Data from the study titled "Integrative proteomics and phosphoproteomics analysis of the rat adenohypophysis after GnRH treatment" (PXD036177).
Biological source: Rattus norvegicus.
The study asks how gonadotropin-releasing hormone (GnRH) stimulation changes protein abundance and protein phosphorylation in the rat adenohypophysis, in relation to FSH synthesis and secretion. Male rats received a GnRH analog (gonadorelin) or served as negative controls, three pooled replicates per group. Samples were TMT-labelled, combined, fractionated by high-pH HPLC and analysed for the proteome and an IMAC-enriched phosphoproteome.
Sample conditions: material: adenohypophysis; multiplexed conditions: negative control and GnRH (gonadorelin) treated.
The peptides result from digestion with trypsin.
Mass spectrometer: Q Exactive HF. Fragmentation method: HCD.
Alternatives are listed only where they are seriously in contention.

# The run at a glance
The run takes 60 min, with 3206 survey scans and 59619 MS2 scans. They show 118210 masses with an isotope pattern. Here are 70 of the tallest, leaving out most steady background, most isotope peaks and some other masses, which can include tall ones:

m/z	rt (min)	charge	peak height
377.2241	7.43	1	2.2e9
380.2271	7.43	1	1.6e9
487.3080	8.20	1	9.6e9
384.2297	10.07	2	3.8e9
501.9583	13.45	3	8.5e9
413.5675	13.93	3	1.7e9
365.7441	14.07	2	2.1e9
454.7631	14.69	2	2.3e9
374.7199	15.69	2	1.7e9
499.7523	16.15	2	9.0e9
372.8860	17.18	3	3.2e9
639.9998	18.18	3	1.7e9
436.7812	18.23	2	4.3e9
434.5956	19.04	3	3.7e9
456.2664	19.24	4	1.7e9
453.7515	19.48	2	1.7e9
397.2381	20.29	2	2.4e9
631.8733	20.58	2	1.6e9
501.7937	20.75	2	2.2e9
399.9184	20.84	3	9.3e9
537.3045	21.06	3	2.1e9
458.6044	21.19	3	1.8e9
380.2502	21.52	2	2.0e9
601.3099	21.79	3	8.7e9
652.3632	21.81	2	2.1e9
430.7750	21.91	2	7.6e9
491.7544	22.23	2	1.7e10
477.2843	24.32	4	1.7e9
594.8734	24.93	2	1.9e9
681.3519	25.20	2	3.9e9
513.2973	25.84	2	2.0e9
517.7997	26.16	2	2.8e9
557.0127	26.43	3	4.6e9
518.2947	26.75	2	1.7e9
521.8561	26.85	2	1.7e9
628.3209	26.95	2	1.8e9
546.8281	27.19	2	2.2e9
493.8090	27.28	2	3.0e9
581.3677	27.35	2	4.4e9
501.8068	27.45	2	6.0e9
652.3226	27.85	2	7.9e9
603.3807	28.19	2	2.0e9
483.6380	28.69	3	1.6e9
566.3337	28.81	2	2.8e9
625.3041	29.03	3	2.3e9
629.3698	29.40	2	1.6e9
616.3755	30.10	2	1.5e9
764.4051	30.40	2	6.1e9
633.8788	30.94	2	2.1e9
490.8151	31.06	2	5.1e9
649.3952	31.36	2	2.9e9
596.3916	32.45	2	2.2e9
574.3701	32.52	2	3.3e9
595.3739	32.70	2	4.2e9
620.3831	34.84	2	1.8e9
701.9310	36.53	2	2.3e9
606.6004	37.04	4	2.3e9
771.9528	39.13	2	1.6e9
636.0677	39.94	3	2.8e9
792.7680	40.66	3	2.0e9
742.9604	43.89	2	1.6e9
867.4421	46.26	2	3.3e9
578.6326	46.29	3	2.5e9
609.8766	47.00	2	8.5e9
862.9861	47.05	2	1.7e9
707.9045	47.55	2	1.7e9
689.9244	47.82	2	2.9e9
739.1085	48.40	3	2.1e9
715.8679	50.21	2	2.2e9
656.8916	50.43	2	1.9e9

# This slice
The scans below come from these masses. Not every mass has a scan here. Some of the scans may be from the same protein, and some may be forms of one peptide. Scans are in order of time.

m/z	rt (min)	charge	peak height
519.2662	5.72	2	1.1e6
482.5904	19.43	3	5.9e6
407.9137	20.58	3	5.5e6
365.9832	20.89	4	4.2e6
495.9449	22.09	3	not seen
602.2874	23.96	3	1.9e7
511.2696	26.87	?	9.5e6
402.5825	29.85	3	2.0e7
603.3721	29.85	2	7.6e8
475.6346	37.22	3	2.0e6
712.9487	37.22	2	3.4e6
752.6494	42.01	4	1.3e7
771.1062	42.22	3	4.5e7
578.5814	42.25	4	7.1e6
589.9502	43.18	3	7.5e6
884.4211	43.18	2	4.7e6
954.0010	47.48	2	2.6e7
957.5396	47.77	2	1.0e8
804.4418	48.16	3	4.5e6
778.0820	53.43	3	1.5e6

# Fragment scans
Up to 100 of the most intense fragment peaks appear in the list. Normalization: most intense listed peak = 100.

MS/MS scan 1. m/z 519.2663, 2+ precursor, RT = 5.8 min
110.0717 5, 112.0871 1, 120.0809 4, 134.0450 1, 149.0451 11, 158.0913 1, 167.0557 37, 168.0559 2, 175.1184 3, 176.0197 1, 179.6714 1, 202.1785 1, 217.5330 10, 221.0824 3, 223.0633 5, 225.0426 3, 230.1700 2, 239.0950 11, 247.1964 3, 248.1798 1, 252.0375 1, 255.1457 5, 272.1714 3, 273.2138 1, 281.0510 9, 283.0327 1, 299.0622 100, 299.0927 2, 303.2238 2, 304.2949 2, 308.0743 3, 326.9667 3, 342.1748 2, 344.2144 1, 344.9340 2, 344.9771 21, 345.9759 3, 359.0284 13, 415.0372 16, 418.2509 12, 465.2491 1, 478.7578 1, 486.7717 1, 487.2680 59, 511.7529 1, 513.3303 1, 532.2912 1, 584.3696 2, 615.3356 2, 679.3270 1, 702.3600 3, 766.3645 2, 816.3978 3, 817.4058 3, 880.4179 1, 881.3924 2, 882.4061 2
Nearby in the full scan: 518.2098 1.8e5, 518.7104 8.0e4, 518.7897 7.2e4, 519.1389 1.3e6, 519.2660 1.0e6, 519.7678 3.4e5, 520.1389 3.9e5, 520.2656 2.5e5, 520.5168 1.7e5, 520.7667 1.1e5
Matched peaks: 175.1184 [y1], 272.1714 [y2], 344.2144 [b1], 532.2912 [b3], 679.3270 [b4], 766.3645 [b5], 158.0913 [y1-NH3], 255.1457 [y2-NH3], 342.1748 [y3-NH3], 702.3600 [b5-CH4SO], 487.2680 [p-CH4SO(2+)], 112.0871 [imm(R-NH3)], 230.1700 [whole tag]
Putative peptide: [TMT6plex]-NTSM[Oxidation]SPR, 80%
From: Ubiquitin-conjugating enzyme E2, J1 (Ube2j1, A0A8I6A9S4), if the peptide is right

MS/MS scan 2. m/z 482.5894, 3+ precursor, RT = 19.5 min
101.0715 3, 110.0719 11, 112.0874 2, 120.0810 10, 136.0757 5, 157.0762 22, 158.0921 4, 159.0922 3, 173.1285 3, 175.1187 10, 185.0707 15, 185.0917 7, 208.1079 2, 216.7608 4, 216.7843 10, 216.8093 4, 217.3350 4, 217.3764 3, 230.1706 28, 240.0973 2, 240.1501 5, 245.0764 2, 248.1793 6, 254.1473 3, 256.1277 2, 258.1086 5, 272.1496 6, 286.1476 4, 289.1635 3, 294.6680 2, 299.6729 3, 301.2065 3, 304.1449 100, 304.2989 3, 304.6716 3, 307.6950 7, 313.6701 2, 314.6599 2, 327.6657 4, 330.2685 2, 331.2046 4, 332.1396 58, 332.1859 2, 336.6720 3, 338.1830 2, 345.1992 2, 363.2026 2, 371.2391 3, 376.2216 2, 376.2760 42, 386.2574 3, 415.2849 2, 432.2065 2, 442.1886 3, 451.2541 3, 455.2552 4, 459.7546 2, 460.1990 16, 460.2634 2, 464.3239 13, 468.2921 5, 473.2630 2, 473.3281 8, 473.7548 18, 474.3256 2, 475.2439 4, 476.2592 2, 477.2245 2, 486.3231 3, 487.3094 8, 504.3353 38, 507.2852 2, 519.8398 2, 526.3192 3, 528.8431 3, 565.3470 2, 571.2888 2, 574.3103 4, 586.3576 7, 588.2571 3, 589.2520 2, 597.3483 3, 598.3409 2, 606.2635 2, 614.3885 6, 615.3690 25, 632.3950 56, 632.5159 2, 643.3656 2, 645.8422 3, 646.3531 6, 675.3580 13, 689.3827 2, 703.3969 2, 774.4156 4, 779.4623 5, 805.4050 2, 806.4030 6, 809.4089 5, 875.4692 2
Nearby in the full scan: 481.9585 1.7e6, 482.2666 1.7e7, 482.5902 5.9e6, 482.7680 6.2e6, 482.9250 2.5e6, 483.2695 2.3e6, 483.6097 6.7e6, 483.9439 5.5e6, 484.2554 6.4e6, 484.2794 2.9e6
Matched peaks: 175.1187 [y1], 289.1635 [y2], 475.2439 [y3], 574.3103 [y4], 675.3580 [y5], 338.1830 [y5(2+)], 774.4156 [y6], 875.4692 [y7], 571.2888 [b3], 286.1476 [b3(2+)], 336.6720 [b4(2+)], 158.0921 [y1-NH3], 507.2852 [b3-CH4SO], 327.6657 [b4-H2O(2+)], 110.0719 [imm(H)], 112.0874 [imm(R-NH3)], 159.0922 [imm(W)], 230.1706 [whole tag]
Putative peptide: [TMT6plex]-M[Oxidation]GHTVTVWNR, 90%
From: Cytokine-like nuclear factor N-PAC (Glyr1, Q5RKH0)

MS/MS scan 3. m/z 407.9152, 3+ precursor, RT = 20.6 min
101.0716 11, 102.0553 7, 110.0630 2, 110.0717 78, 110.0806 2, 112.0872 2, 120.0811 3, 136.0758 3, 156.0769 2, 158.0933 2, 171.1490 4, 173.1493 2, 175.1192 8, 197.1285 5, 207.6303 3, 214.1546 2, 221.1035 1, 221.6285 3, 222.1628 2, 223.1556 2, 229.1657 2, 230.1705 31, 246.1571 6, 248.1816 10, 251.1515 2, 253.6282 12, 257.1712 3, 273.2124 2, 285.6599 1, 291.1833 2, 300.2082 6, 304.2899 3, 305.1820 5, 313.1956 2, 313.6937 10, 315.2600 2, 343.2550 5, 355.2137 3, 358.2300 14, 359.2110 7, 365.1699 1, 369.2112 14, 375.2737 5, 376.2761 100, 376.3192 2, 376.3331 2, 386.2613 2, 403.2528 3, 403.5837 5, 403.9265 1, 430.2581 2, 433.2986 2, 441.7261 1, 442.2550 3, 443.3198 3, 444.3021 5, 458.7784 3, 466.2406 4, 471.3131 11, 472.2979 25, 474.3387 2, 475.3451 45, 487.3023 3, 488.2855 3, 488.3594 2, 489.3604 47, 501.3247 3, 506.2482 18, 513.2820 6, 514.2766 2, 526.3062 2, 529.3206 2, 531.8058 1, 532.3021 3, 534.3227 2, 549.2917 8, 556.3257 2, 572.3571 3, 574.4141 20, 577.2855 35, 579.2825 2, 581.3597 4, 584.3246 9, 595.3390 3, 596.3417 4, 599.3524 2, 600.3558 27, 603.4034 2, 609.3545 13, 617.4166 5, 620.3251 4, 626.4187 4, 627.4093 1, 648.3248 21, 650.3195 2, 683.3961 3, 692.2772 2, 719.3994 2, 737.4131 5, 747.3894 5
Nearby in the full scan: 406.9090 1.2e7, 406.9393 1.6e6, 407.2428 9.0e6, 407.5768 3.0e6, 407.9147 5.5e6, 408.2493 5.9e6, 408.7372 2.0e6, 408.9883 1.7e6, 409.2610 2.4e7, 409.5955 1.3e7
Matched peaks: 376.2761 [y1], 475.3451 [y2], 574.4141 [y3], 359.2110 [b1], 506.2482 [b2], 577.2855 [b3], 648.3248 [b4], 747.3894 [b5], 584.3246 [b4-CH4SO], 683.3961 [b5-CH4SO], 549.2917 [a3], 620.3251 [a4], 719.3994 [a5], 102.0553 [imm(E)], 230.1705 [whole tag]
Putative peptide: [TMT6plex]-EM[Oxidation]AAVVK[TMT6plex], 99%
From: Aspartate aminotransferase, mitochondrial (Got2, P00507)

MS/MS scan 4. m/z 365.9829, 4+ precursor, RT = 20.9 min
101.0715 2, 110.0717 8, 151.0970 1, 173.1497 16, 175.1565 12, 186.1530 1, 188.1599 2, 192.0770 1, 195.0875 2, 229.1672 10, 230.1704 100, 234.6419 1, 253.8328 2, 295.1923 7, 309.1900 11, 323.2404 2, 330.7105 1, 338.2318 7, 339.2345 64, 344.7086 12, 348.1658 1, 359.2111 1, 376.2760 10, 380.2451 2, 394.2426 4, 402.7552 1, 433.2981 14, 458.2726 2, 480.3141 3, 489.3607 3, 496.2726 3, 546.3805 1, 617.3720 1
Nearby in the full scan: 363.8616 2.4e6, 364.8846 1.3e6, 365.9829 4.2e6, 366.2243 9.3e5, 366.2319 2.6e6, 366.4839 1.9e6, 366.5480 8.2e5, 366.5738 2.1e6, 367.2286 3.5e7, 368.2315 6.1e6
Matched peaks: 376.2760 [y1], 433.2981 [y2], 546.3805 [y3], 480.3141 [b2], 617.3720 [b3], 309.1900 [b3(2+)], 344.7086 [b4(2+)], 394.2426 [b5(2+)], 458.2726 [b6(2+)], 339.2345 [a1], 101.0715 [imm(Q)], 110.0717 [imm(H)], 230.1704 [whole tag]
Putative peptide: [TMT6plex]-HLHAVQIGK[TMT6plex], 99%
From: Sortilin-related receptor (Sorl1, P0DSP1)

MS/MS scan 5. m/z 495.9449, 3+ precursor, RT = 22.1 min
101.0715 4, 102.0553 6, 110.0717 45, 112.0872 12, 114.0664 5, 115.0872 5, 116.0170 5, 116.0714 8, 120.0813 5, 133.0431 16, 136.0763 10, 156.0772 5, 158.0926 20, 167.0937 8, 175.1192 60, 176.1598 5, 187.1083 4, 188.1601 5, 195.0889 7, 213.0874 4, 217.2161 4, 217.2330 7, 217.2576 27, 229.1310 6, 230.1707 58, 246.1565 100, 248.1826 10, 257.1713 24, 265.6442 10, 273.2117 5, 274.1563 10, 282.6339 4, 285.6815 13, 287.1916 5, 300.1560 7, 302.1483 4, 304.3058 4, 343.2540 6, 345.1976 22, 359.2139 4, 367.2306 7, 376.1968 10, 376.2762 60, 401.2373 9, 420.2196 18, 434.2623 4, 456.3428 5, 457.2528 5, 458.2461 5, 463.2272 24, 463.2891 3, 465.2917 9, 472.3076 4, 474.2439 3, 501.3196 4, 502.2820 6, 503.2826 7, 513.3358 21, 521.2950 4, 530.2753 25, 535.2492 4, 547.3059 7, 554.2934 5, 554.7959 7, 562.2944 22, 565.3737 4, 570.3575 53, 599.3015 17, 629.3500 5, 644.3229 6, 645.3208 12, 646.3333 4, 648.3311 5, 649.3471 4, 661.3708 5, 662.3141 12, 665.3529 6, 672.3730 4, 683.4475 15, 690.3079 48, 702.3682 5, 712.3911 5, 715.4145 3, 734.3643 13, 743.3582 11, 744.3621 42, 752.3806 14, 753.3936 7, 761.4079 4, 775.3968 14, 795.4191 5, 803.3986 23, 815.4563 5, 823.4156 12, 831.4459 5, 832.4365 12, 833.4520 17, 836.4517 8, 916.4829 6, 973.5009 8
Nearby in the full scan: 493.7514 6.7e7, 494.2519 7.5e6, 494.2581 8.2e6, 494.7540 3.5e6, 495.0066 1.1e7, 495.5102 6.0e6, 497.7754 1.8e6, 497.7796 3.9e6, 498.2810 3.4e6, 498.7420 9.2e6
Matched peaks: 376.2762 [y1], 513.3358 [y2], 257.1713 [y2(2+)], 570.3575 [y3], 285.6815 [y3(2+)], 683.4475 [y4], 287.1916 [b1], 401.2373 [b2], 530.2753 [b3], 690.3079 [b4], 803.3986 [b5], 916.4829 [b6], 973.5009 [b7], 502.2820 [a3], 662.3141 [a4], 775.3968 [a5], 102.0553 [imm(E)], 110.0717 [imm(H)], 133.0431 [imm(C(cam))], 230.1707 [whole tag]
Putative peptide: [TMT6plex]-GNEC[Carbamidomethyl]LLGHK[TMT6plex], 90%
From: Sortilin-related receptor (Sorl1, P0DSP1)

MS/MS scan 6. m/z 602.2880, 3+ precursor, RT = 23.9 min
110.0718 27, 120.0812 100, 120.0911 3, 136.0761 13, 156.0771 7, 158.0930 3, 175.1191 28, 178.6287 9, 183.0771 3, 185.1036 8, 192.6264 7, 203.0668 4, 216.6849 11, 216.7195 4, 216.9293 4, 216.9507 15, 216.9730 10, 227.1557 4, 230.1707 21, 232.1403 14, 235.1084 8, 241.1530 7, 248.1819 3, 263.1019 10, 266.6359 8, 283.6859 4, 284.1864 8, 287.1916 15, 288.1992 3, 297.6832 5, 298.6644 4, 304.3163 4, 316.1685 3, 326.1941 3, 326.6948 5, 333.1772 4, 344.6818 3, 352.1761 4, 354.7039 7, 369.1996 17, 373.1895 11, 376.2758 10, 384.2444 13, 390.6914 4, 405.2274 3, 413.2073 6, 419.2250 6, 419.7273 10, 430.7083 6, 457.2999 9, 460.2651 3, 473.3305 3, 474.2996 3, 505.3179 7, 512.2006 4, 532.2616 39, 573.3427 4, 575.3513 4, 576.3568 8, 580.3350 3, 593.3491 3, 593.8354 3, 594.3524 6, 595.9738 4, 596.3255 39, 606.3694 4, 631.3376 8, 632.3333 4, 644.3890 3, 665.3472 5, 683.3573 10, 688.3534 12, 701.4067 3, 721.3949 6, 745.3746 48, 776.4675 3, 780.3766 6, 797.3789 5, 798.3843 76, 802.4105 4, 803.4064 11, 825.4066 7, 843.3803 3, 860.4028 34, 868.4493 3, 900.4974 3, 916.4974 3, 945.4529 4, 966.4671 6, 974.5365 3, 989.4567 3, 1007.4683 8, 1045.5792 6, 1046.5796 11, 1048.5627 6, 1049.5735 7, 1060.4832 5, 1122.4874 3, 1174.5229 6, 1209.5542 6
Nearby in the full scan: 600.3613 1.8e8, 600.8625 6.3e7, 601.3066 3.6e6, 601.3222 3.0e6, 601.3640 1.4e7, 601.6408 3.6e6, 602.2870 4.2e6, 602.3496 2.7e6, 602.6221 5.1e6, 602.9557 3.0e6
Matched peaks: 175.1191 [y1], 232.1403 [y2], 369.1996 [y3], 185.1036 [y3(2+)], 532.2616 [y4], 266.6359 [y4(2+)], 631.3376 [y5], 316.1685 [y5(2+)], 688.3534 [y6], 344.6818 [y6(2+)], 745.3746 [y7], 373.1895 [y7(2+)], 860.4028 [y8], 430.7083 [y8(2+)], 1007.4683 [y9], 1122.4874 [y10], 287.1916 [b1], 384.2444 [b2], 596.3255 [b4], 683.3573 [b5], 798.3843 [b6], 945.4529 [b7], 1060.4832 [b8], 1174.5229 [b10], 158.0930 [y1-NH3], 352.1761 [y3-NH3], 843.3803 [y8-NH3], 989.4567 [y9-H2O], 665.3472 [b5-H2O], 780.3766 [b6-H2O], 203.0668 [int(DS)], 235.1084 [int(DF-CO)], 263.1019 [int(DF)], 512.2006 [int(PPDSD)], 110.0718 [imm(H)], 120.0812 [imm(F)], 136.0761 [imm(Y)], 230.1707 [whole tag]
Putative peptide: [TMT6plex]-GPPDSDFDGGVYHGR, 99%
From: Ubiquitin-conjugating enzyme E2, J1 (Ube2j1, A0A8I6A9S4)

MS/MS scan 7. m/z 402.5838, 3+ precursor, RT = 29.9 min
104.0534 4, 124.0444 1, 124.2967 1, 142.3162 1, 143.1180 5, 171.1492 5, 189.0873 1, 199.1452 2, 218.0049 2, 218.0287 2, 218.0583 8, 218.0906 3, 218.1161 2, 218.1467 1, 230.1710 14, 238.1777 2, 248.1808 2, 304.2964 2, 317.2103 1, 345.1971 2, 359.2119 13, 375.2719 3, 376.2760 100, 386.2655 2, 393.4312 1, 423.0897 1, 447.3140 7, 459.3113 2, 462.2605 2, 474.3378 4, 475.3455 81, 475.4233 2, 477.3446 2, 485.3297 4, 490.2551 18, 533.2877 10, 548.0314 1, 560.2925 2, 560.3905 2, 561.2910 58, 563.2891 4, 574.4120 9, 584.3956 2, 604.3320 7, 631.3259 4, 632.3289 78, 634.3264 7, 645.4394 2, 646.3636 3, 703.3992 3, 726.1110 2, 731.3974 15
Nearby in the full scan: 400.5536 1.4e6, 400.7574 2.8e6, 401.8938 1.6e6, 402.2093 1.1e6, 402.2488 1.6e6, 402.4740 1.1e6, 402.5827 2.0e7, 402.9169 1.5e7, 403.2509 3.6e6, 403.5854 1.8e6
Relative to scan 3, the neutral mass is about 15.99 Da lighter. Recurring here: scan 3's b1, y1, y2 and y3. Shifted by that mass: that scan's b2 to 490.2551, b3 to 561.2910, b4 to 632.3289, b5 to 731.3974.
Matched peaks: 376.2760 [y1], 475.3455 [y2], 238.1777 [y2(2+)], 574.4120 [y3], 359.2119 [b1], 490.2551 [b2], 561.2910 [b3], 632.3289 [b4], 731.3974 [b5], 462.2605 [a2], 604.3320 [a4], 703.3992 [a5], 171.1492 [int(VV-CO)], 199.1452 [int(VV)], 104.0534 [imm(M)], 230.1710 [whole tag]
Putative peptide: [TMT6plex]-EMAAVVK[TMT6plex], 98%
From: Aspartate aminotransferase, mitochondrial (Got2, P00507)

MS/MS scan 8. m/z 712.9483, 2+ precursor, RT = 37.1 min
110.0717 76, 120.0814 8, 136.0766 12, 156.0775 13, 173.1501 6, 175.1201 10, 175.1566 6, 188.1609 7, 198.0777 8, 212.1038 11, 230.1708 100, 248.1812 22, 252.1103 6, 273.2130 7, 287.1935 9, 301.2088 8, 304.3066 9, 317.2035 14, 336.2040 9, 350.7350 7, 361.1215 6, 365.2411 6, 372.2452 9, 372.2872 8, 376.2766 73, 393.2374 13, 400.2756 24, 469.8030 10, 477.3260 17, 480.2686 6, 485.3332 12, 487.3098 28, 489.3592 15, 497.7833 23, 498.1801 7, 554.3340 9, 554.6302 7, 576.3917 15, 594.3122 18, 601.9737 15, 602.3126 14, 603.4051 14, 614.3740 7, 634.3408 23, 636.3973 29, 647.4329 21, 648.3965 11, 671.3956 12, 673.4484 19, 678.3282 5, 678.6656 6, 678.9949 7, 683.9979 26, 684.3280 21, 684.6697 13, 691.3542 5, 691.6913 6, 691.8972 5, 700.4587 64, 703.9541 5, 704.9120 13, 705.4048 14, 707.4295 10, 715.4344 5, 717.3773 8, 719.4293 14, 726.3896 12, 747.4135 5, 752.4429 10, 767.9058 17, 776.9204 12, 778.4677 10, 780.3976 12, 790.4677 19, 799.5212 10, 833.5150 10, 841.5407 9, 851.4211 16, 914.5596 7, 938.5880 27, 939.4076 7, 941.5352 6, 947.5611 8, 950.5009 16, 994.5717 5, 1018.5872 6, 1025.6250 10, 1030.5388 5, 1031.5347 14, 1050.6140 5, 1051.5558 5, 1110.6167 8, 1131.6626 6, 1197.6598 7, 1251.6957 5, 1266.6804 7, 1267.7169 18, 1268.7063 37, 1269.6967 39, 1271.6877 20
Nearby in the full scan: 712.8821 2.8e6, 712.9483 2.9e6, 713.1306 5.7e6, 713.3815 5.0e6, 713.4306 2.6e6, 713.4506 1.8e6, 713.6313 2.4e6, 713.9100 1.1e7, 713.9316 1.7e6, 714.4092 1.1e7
Matched peaks: 376.2766 [y1], 489.3592 [y2], 576.3917 [y3], 673.4484 [y4], 841.5407 [y6], 938.5880 [y7], 469.8030 [y7(2+)], 1025.6250 [y8], 287.1935 [b1], 400.2756 [b2], 487.3098 [b3], 752.4429 [b6], 372.2872 [a2], 703.9541 [p-H2O(2+)], 230.1708 [whole tag]
Putative peptide: [TMT6plex]-GISPPAPSLK[TMT6plex], 99%
From: Sortilin-related receptor (Sorl1, P0DSP1)
Likely also present: [TMT6plex]-AALYAAPYK[TMT6plex] (2+, m/z 713.43): 372.2452 [b2], 485.3332 [b3], 636.3973 [y3], 648.3965 [b4], 707.4295 [y4], 719.4293 [b5], 778.4677 [y5], 790.4677 [b6], 941.5352 [y6]

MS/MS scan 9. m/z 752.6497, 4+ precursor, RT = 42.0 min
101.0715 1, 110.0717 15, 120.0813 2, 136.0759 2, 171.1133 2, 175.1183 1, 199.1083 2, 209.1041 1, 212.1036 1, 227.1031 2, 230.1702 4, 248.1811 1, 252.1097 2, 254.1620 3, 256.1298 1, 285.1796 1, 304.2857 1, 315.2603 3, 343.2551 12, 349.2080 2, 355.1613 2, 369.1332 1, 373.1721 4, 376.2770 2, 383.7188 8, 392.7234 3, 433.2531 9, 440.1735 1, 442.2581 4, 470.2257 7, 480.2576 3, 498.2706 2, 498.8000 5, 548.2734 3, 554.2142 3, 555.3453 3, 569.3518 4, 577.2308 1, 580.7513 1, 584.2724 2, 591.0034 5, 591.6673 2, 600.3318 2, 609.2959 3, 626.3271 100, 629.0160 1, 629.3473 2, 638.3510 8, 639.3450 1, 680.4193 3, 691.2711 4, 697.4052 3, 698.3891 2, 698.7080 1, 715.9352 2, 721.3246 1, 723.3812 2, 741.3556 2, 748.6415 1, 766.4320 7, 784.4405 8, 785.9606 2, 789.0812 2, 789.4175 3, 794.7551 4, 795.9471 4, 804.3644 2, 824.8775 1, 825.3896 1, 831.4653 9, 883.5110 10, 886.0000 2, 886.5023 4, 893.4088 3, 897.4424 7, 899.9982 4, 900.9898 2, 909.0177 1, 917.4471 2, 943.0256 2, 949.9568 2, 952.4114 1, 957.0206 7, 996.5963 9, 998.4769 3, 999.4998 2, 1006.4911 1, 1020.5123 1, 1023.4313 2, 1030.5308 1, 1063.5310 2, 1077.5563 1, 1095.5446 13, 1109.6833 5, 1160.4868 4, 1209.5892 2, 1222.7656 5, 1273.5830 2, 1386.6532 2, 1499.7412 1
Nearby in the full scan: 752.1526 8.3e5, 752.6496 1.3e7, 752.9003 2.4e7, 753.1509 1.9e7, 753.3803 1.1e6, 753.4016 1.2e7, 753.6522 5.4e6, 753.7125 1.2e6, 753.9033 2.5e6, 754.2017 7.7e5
Matched peaks: 373.1721 [y3], 626.3271 [y5], 741.3556 [y6], 897.4424 [y8], 1095.5446 [y10], 548.2734 [y10(2+)], 1209.5892 [y11], 824.8775 [y15(2+)], 893.4088 [y16(2+)], 949.9568 [y17(2+)], 1006.4911 [y18(2+)], 343.2551 [b1], 569.3518 [b3], 697.4052 [b4], 784.4405 [b5], 883.5110 [b6], 996.5963 [b7], 1109.6833 [b8], 1222.7656 [b9], 680.4193 [b10(2+)], 715.9352 [b11(2+)], 795.9471 [b12(2+)], 831.4653 [b13(2+)], 899.9982 [b14(2+)], 600.3318 [b14(3+)], 957.0206 [b15(2+)], 638.3510 [b15(3+)], 723.3812 [b18(3+)], 794.7551 [b20(3+)], 355.1613 [y3-H2O], 609.2959 [y5-NH3], 766.4320 [b5-H2O], 315.2603 [a1], 171.1133 [int(PT-CO)], 199.1083 [int(PT)], 209.1041 [int(HA)], 212.1036 [int(NP)], 227.1031 [int(PE)], 252.1097 [int(HN)], 254.1620 [int(PR)], 256.1298 [int(PTG)], 369.1332 [int(HAC[Carbamidomethyl])], 440.1735 [int(HAC[Carbamidomethyl]A)], 470.2257 [int(PTGVD)], 480.2576 [int(PRPE)], 101.0715 [imm(Q)], 110.0717 [imm(H)], 230.1702 [whole tag]
Putative peptide: [TMT6plex]-IPEQSVLLLHAC[Carbamidomethyl]AHNPTGVDPRPEQ, 99%
From: Aspartate aminotransferase, mitochondrial (Got2, P00507)

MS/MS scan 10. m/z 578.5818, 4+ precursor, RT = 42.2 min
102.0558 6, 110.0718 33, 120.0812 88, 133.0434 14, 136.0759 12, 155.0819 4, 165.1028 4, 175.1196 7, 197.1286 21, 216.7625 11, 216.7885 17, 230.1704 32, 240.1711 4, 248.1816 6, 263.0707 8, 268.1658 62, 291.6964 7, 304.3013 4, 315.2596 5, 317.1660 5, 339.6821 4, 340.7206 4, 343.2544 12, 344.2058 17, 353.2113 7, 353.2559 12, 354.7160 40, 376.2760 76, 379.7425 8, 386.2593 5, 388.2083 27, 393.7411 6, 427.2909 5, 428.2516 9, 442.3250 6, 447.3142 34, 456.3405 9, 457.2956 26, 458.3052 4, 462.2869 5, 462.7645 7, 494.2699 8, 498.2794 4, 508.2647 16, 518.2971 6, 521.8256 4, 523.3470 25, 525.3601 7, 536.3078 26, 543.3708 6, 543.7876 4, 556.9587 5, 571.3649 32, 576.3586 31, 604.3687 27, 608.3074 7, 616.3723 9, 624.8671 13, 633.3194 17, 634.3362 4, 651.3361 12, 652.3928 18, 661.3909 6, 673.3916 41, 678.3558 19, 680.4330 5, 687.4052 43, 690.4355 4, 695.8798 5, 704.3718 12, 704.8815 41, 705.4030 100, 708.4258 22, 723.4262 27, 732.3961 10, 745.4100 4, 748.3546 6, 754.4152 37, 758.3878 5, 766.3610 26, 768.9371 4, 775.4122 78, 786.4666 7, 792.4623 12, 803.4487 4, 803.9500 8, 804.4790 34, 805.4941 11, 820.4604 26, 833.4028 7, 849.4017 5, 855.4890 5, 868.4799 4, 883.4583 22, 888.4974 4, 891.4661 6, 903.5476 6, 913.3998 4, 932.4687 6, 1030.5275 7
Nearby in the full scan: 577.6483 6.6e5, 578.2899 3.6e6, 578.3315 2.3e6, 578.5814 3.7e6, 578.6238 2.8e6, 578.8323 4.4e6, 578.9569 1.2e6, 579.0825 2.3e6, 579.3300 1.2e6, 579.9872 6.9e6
Matched peaks: 376.2760 [y1], 447.3142 [y2], 576.3586 [y3], 891.4661 [y6], 624.8671 [y7(2+)], 704.8815 [y8(2+)], 754.4152 [y9(2+)], 536.3078 [y10(3+)], 386.2593 [b2], 457.2956 [b3], 604.3687 [b4], 705.4030 [b5], 804.4790 [b6], 903.5476 [b7], 803.9500 [b11(2+)], 868.4799 [b12(2+)], 695.8798 [y8-H2O(2+)], 745.4100 [y9-H2O(2+)], 687.4052 [b5-H2O], 786.4666 [b6-H2O], 732.3961 [int(VC[Carbamidomethyl]K[TMT6plex]D)], 102.0558 [imm(E)], 120.0812 [imm(F)], 133.0434 [imm(C(cam))], 230.1704 [whole tag]
Putative peptide: [TMT6plex]-VGAFTVVC[Carbamidomethyl]K[TMT6plex]DAEEAK[TMT6plex], 99%
From: Aspartate aminotransferase, mitochondrial (Got2, P00507)

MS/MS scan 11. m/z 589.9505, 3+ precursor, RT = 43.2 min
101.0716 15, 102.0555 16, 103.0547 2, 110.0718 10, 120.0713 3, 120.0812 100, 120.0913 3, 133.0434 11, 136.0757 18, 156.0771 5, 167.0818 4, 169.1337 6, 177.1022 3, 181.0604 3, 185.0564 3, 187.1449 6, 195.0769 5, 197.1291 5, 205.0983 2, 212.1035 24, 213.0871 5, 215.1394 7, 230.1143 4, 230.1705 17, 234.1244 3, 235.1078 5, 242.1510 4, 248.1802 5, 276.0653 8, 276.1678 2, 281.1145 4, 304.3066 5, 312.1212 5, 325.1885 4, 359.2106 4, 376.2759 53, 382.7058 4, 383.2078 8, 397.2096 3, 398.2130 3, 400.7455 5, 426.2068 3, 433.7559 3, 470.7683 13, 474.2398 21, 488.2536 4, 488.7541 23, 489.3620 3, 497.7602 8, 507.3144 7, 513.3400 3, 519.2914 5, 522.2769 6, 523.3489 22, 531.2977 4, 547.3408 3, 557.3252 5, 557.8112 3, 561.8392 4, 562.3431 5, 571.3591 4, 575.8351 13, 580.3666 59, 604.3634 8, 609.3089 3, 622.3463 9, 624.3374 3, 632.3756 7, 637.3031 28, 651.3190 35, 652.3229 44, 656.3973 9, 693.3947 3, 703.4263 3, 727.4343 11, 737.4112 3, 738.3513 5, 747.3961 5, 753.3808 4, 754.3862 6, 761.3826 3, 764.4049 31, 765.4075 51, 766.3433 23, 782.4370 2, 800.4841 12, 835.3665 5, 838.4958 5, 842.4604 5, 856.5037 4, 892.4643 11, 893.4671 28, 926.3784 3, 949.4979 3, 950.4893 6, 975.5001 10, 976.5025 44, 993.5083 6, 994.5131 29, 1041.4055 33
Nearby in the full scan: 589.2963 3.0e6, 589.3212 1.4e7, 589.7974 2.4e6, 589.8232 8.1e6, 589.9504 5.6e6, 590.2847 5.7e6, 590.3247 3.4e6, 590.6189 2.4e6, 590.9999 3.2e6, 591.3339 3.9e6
Matched peaks: 376.2759 [y1], 523.3489 [y2], 580.3666 [y3], 727.4343 [y4], 842.4604 [y5], 359.2106 [b1], 474.2398 [b2], 637.3031 [b3], 766.3433 [b4], 926.3784 [b5], 1041.4055 [b6], 609.3089 [a3], 738.3513 [a4], 102.0555 [imm(E)], 120.0812 [imm(F)], 133.0434 [imm(C(cam))], 136.0757 [imm(Y)], 230.1705 [whole tag]
Putative peptide: [TMT6plex]-EDYEC[Carbamidomethyl]DFGFK[TMT6plex], 99%
From: Sortilin-related receptor (Sorl1, P0DSP1)

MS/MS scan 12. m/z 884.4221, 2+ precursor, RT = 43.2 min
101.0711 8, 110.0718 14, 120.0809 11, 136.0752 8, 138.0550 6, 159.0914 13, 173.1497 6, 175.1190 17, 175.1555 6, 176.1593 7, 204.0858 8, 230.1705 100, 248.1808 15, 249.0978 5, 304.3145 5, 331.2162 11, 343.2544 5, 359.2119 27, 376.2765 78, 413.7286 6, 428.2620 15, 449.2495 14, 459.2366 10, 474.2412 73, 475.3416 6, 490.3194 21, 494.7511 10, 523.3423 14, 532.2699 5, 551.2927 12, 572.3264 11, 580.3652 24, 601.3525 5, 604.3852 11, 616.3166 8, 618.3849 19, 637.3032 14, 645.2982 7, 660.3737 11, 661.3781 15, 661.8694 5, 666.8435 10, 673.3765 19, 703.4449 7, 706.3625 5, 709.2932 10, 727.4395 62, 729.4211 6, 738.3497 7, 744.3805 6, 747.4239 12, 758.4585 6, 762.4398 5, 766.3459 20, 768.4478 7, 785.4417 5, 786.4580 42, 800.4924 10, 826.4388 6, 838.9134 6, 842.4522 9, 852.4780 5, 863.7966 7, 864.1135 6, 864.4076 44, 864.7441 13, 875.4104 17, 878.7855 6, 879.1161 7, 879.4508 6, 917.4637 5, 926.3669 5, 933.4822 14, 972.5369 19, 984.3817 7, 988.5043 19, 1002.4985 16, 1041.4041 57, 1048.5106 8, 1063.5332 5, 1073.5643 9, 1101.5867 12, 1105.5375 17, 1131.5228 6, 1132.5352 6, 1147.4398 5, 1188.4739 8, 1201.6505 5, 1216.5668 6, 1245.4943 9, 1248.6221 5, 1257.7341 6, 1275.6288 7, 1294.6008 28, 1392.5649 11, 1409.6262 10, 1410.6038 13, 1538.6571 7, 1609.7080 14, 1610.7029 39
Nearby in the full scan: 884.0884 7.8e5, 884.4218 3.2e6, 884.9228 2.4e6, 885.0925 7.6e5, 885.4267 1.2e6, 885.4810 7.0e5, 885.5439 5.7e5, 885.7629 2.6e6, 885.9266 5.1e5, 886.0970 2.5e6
The same neutral mass as scan 11, in a different charge state and at about the same time. Recurring here: scan 11's b4, b5, b6, y1, y2, y3, y4 and y5.
Matched peaks: 376.2765 [y1], 523.3423 [y2], 580.3652 [y3], 727.4395 [y4], 842.4522 [y5], 1002.4985 [y6], 1131.5228 [y7], 1294.6008 [y8], 1409.6262 [y9], 359.2119 [b1], 474.2412 [b2], 637.3032 [b3], 766.3459 [b4], 926.3669 [b5], 1041.4041 [b6], 1188.4739 [b7], 1245.4943 [b8], 1392.5649 [b9], 331.2162 [a1], 738.3497 [a4], 875.4104 [p-H2O(2+)], 120.0809 [imm(F)], 136.0752 [imm(Y)], 230.1705 [whole tag], 1132.5352 [y7+i]
Putative peptide: [TMT6plex]-EDYEC[Carbamidomethyl]DFGFK[TMT6plex], 99%
From: Sortilin-related receptor (Sorl1, P0DSP1)

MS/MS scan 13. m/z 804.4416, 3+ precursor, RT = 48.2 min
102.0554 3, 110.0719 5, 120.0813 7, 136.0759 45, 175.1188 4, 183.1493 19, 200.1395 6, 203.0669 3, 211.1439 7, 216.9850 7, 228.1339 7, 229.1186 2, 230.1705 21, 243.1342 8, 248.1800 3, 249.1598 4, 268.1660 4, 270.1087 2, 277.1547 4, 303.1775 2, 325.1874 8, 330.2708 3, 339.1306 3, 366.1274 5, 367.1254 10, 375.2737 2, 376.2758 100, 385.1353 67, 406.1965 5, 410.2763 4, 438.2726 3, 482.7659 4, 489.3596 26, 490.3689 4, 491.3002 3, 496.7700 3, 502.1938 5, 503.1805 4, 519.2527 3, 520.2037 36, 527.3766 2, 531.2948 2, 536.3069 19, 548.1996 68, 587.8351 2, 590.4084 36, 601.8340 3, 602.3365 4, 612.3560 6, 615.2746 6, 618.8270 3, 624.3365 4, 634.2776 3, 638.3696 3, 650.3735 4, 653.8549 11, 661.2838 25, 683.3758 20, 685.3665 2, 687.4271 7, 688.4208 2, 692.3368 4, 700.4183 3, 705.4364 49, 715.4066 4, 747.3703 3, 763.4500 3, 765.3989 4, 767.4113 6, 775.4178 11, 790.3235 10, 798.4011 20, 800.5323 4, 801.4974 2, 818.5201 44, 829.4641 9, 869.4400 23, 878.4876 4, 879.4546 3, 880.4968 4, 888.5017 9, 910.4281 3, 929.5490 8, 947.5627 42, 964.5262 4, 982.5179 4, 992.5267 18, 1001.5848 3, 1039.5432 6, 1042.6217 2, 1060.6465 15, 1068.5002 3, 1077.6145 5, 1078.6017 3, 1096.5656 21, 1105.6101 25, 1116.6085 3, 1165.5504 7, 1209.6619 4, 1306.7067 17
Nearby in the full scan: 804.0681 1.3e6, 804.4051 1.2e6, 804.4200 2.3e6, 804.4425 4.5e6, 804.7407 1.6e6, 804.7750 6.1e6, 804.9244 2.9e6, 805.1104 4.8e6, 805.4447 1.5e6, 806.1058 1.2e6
Matched peaks: 376.2758 [y1], 536.3069 [y2], 683.3758 [y3], 798.4011 [y4], 869.4400 [y5], 982.5179 [y6], 1039.5432 [y7], 1096.5656 [y8], 1209.6619 [y9], 1306.7067 [y10], 653.8549 [y10(2+)], 228.1339 [b2], 700.4183 [b4], 829.4641 [b5], 992.5267 [b6], 496.7700 [b6(2+)], 1105.6101 [b7], 601.8340 [b8(2+)], 715.4066 [b11(2+)], 482.7659 [y6-H2O(2+)], 200.1395 [a2], 964.5262 [a6], 1077.6145 [a7], 268.1660 [int(PIG)], 325.1874 [int(PIGG)], 406.1965 [int(EYL)], 438.2726 [int(PIGGL)], 602.3365 [int(DK[TMT6plex]E)], 650.3735 [int(K[TMT6plex]EY)], 765.3989 [int(DK[TMT6plex]EY)], 102.0554 [imm(E)], 120.0813 [imm(F)], 136.0759 [imm(Y)], 230.1705 [whole tag]
Putative peptide: NLDK[TMT6plex]EYLPIGGLADFC[Carbamidomethyl]K[TMT6plex], 99%
From: Aspartate aminotransferase, mitochondrial (Got2, P00507)

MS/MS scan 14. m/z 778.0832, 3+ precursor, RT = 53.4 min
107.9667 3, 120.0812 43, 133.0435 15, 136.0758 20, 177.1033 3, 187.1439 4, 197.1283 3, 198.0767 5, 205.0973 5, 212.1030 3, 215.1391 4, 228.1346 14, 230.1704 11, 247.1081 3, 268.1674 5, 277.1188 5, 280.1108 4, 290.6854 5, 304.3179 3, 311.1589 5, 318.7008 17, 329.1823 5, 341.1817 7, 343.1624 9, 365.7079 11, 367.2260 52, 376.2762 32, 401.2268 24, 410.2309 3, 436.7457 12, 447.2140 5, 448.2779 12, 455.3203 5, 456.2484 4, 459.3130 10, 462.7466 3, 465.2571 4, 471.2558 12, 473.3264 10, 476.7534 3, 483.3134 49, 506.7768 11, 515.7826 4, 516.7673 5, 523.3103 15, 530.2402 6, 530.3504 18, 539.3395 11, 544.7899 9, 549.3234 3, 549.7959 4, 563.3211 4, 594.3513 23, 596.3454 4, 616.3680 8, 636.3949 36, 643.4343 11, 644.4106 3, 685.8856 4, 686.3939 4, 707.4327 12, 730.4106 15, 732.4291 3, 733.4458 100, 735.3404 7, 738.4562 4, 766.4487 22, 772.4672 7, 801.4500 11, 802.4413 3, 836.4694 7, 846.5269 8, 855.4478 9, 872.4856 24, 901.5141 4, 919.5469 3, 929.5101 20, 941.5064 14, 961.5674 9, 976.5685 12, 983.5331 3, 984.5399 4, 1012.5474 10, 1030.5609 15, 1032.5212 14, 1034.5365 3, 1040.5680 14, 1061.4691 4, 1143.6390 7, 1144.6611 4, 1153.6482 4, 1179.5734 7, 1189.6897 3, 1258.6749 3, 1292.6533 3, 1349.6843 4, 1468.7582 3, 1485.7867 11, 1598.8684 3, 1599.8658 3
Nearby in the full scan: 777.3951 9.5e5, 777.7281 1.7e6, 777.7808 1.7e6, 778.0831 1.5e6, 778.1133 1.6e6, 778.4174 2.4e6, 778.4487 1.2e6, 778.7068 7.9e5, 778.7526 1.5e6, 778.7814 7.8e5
Matched peaks: 376.2762 [y1], 523.3103 [y2], 594.3513 [y3], 707.4327 [y4], 836.4694 [y5], 983.5331 [y6], 1040.5680 [y7], 1153.6482 [y8], 448.2779 [b2], 616.3680 [b4], 730.4106 [b5], 801.4500 [b6], 872.4856 [b7], 1032.5212 [b8], 1179.5734 [b9], 1292.6533 [b10], 1349.6843 [b11], 459.3130 [y2-CH4SO], 530.3504 [y3-CH4SO], 643.4343 [y4-CH4SO], 410.2309 [y5-NH3(2+)], 919.5469 [y6-CH4SO], 976.5685 [y7-CH4SO], 855.4478 [b7-NH3], 120.0812 [imm(F)], 133.0435 [imm(C(cam))], 230.1704 [whole tag]
Putative peptide: [TMT6plex]-AFPANAAC[Carbamidomethyl]FLGFEIAM[Oxidation]K[TMT6plex], 99%
From: a variant or close relative of Mitochondrial carnitine/acylcarnitine carrier protein (Slc25a20, P97521)
Likely also present: [TMT6plex]-GPVPWYTINLDLPPYK[TMT6plex] (3+, m/z 777.78): 483.3134 [b3], 539.3395 [y2], 636.3949 [y3], 733.4458 [y4], 766.4487 [b5], 846.5269 [y5], 929.5101 [b6], 1030.5609 [b7], 1143.6390 [b8], 1485.7867 [b11]

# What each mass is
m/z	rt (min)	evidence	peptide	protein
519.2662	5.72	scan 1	[TMT6plex]-NTSM[Oxidation]SPR (uncertain)	Ube2j1, if the peptide is right
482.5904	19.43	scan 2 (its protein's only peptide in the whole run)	[TMT6plex]-M[Oxidation]GHTVTVWNR	Glyr1 (rests on one peptide)
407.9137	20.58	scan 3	[TMT6plex]-EM[Oxidation]AAVVK[TMT6plex]	Got2
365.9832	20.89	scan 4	[TMT6plex]-HLHAVQIGK[TMT6plex]	Sorl1
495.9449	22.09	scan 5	[TMT6plex]-GNEC[Carbamidomethyl]LLGHK[TMT6plex]	Sorl1
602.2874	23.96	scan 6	[TMT6plex]-GPPDSDFDGGVYHGR	Ube2j1
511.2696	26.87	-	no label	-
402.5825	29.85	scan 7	[TMT6plex]-EMAAVVK[TMT6plex]	Got2
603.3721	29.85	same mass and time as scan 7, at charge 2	[TMT6plex]-EMAAVVK[TMT6plex]	Got2
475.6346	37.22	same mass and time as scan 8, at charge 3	[TMT6plex]-GISPPAPSLK[TMT6plex]	Sorl1
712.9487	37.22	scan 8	[TMT6plex]-GISPPAPSLK[TMT6plex]	Sorl1
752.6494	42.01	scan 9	[TMT6plex]-IPEQSVLLLHAC[Carbamidomethyl]AHNPTGVDPRPEQ	Got2
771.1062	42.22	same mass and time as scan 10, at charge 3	[TMT6plex]-VGAFTVVC[Carbamidomethyl]K[TMT6plex]DAEEAK[TMT6plex]	Got2
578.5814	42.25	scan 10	[TMT6plex]-VGAFTVVC[Carbamidomethyl]K[TMT6plex]DAEEAK[TMT6plex]	Got2
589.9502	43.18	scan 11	[TMT6plex]-EDYEC[Carbamidomethyl]DFGFK[TMT6plex]	Sorl1
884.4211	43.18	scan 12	[TMT6plex]-EDYEC[Carbamidomethyl]DFGFK[TMT6plex]	Sorl1
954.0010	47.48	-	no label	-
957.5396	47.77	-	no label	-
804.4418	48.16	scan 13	NLDK[TMT6plex]EYLPIGGLADFC[Carbamidomethyl]K[TMT6plex]	Got2
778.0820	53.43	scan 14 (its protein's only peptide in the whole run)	[TMT6plex]-AFPANAAC[Carbamidomethyl]FLGFEIAM[Oxidation]K[TMT6plex]	a variant or close relative of Slc25a20 (rests on one peptide)

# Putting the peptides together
- Scans 3, 7, 9, 10 and 13: 4 peptides of Aspartate aminotransferase, mitochondrial (Got2, P00507). These scans cover residues 91-107, 201-225, 228-234 and 288-302 of its 430 residues.
- Scans 4, 5, 8, 11 and 12: 4 peptides of Sortilin-related receptor (Sorl1, P0DSP1). These scans cover residues 640-648, 680-689, 1841-1850 and 1938-1946 of its 2215 residues.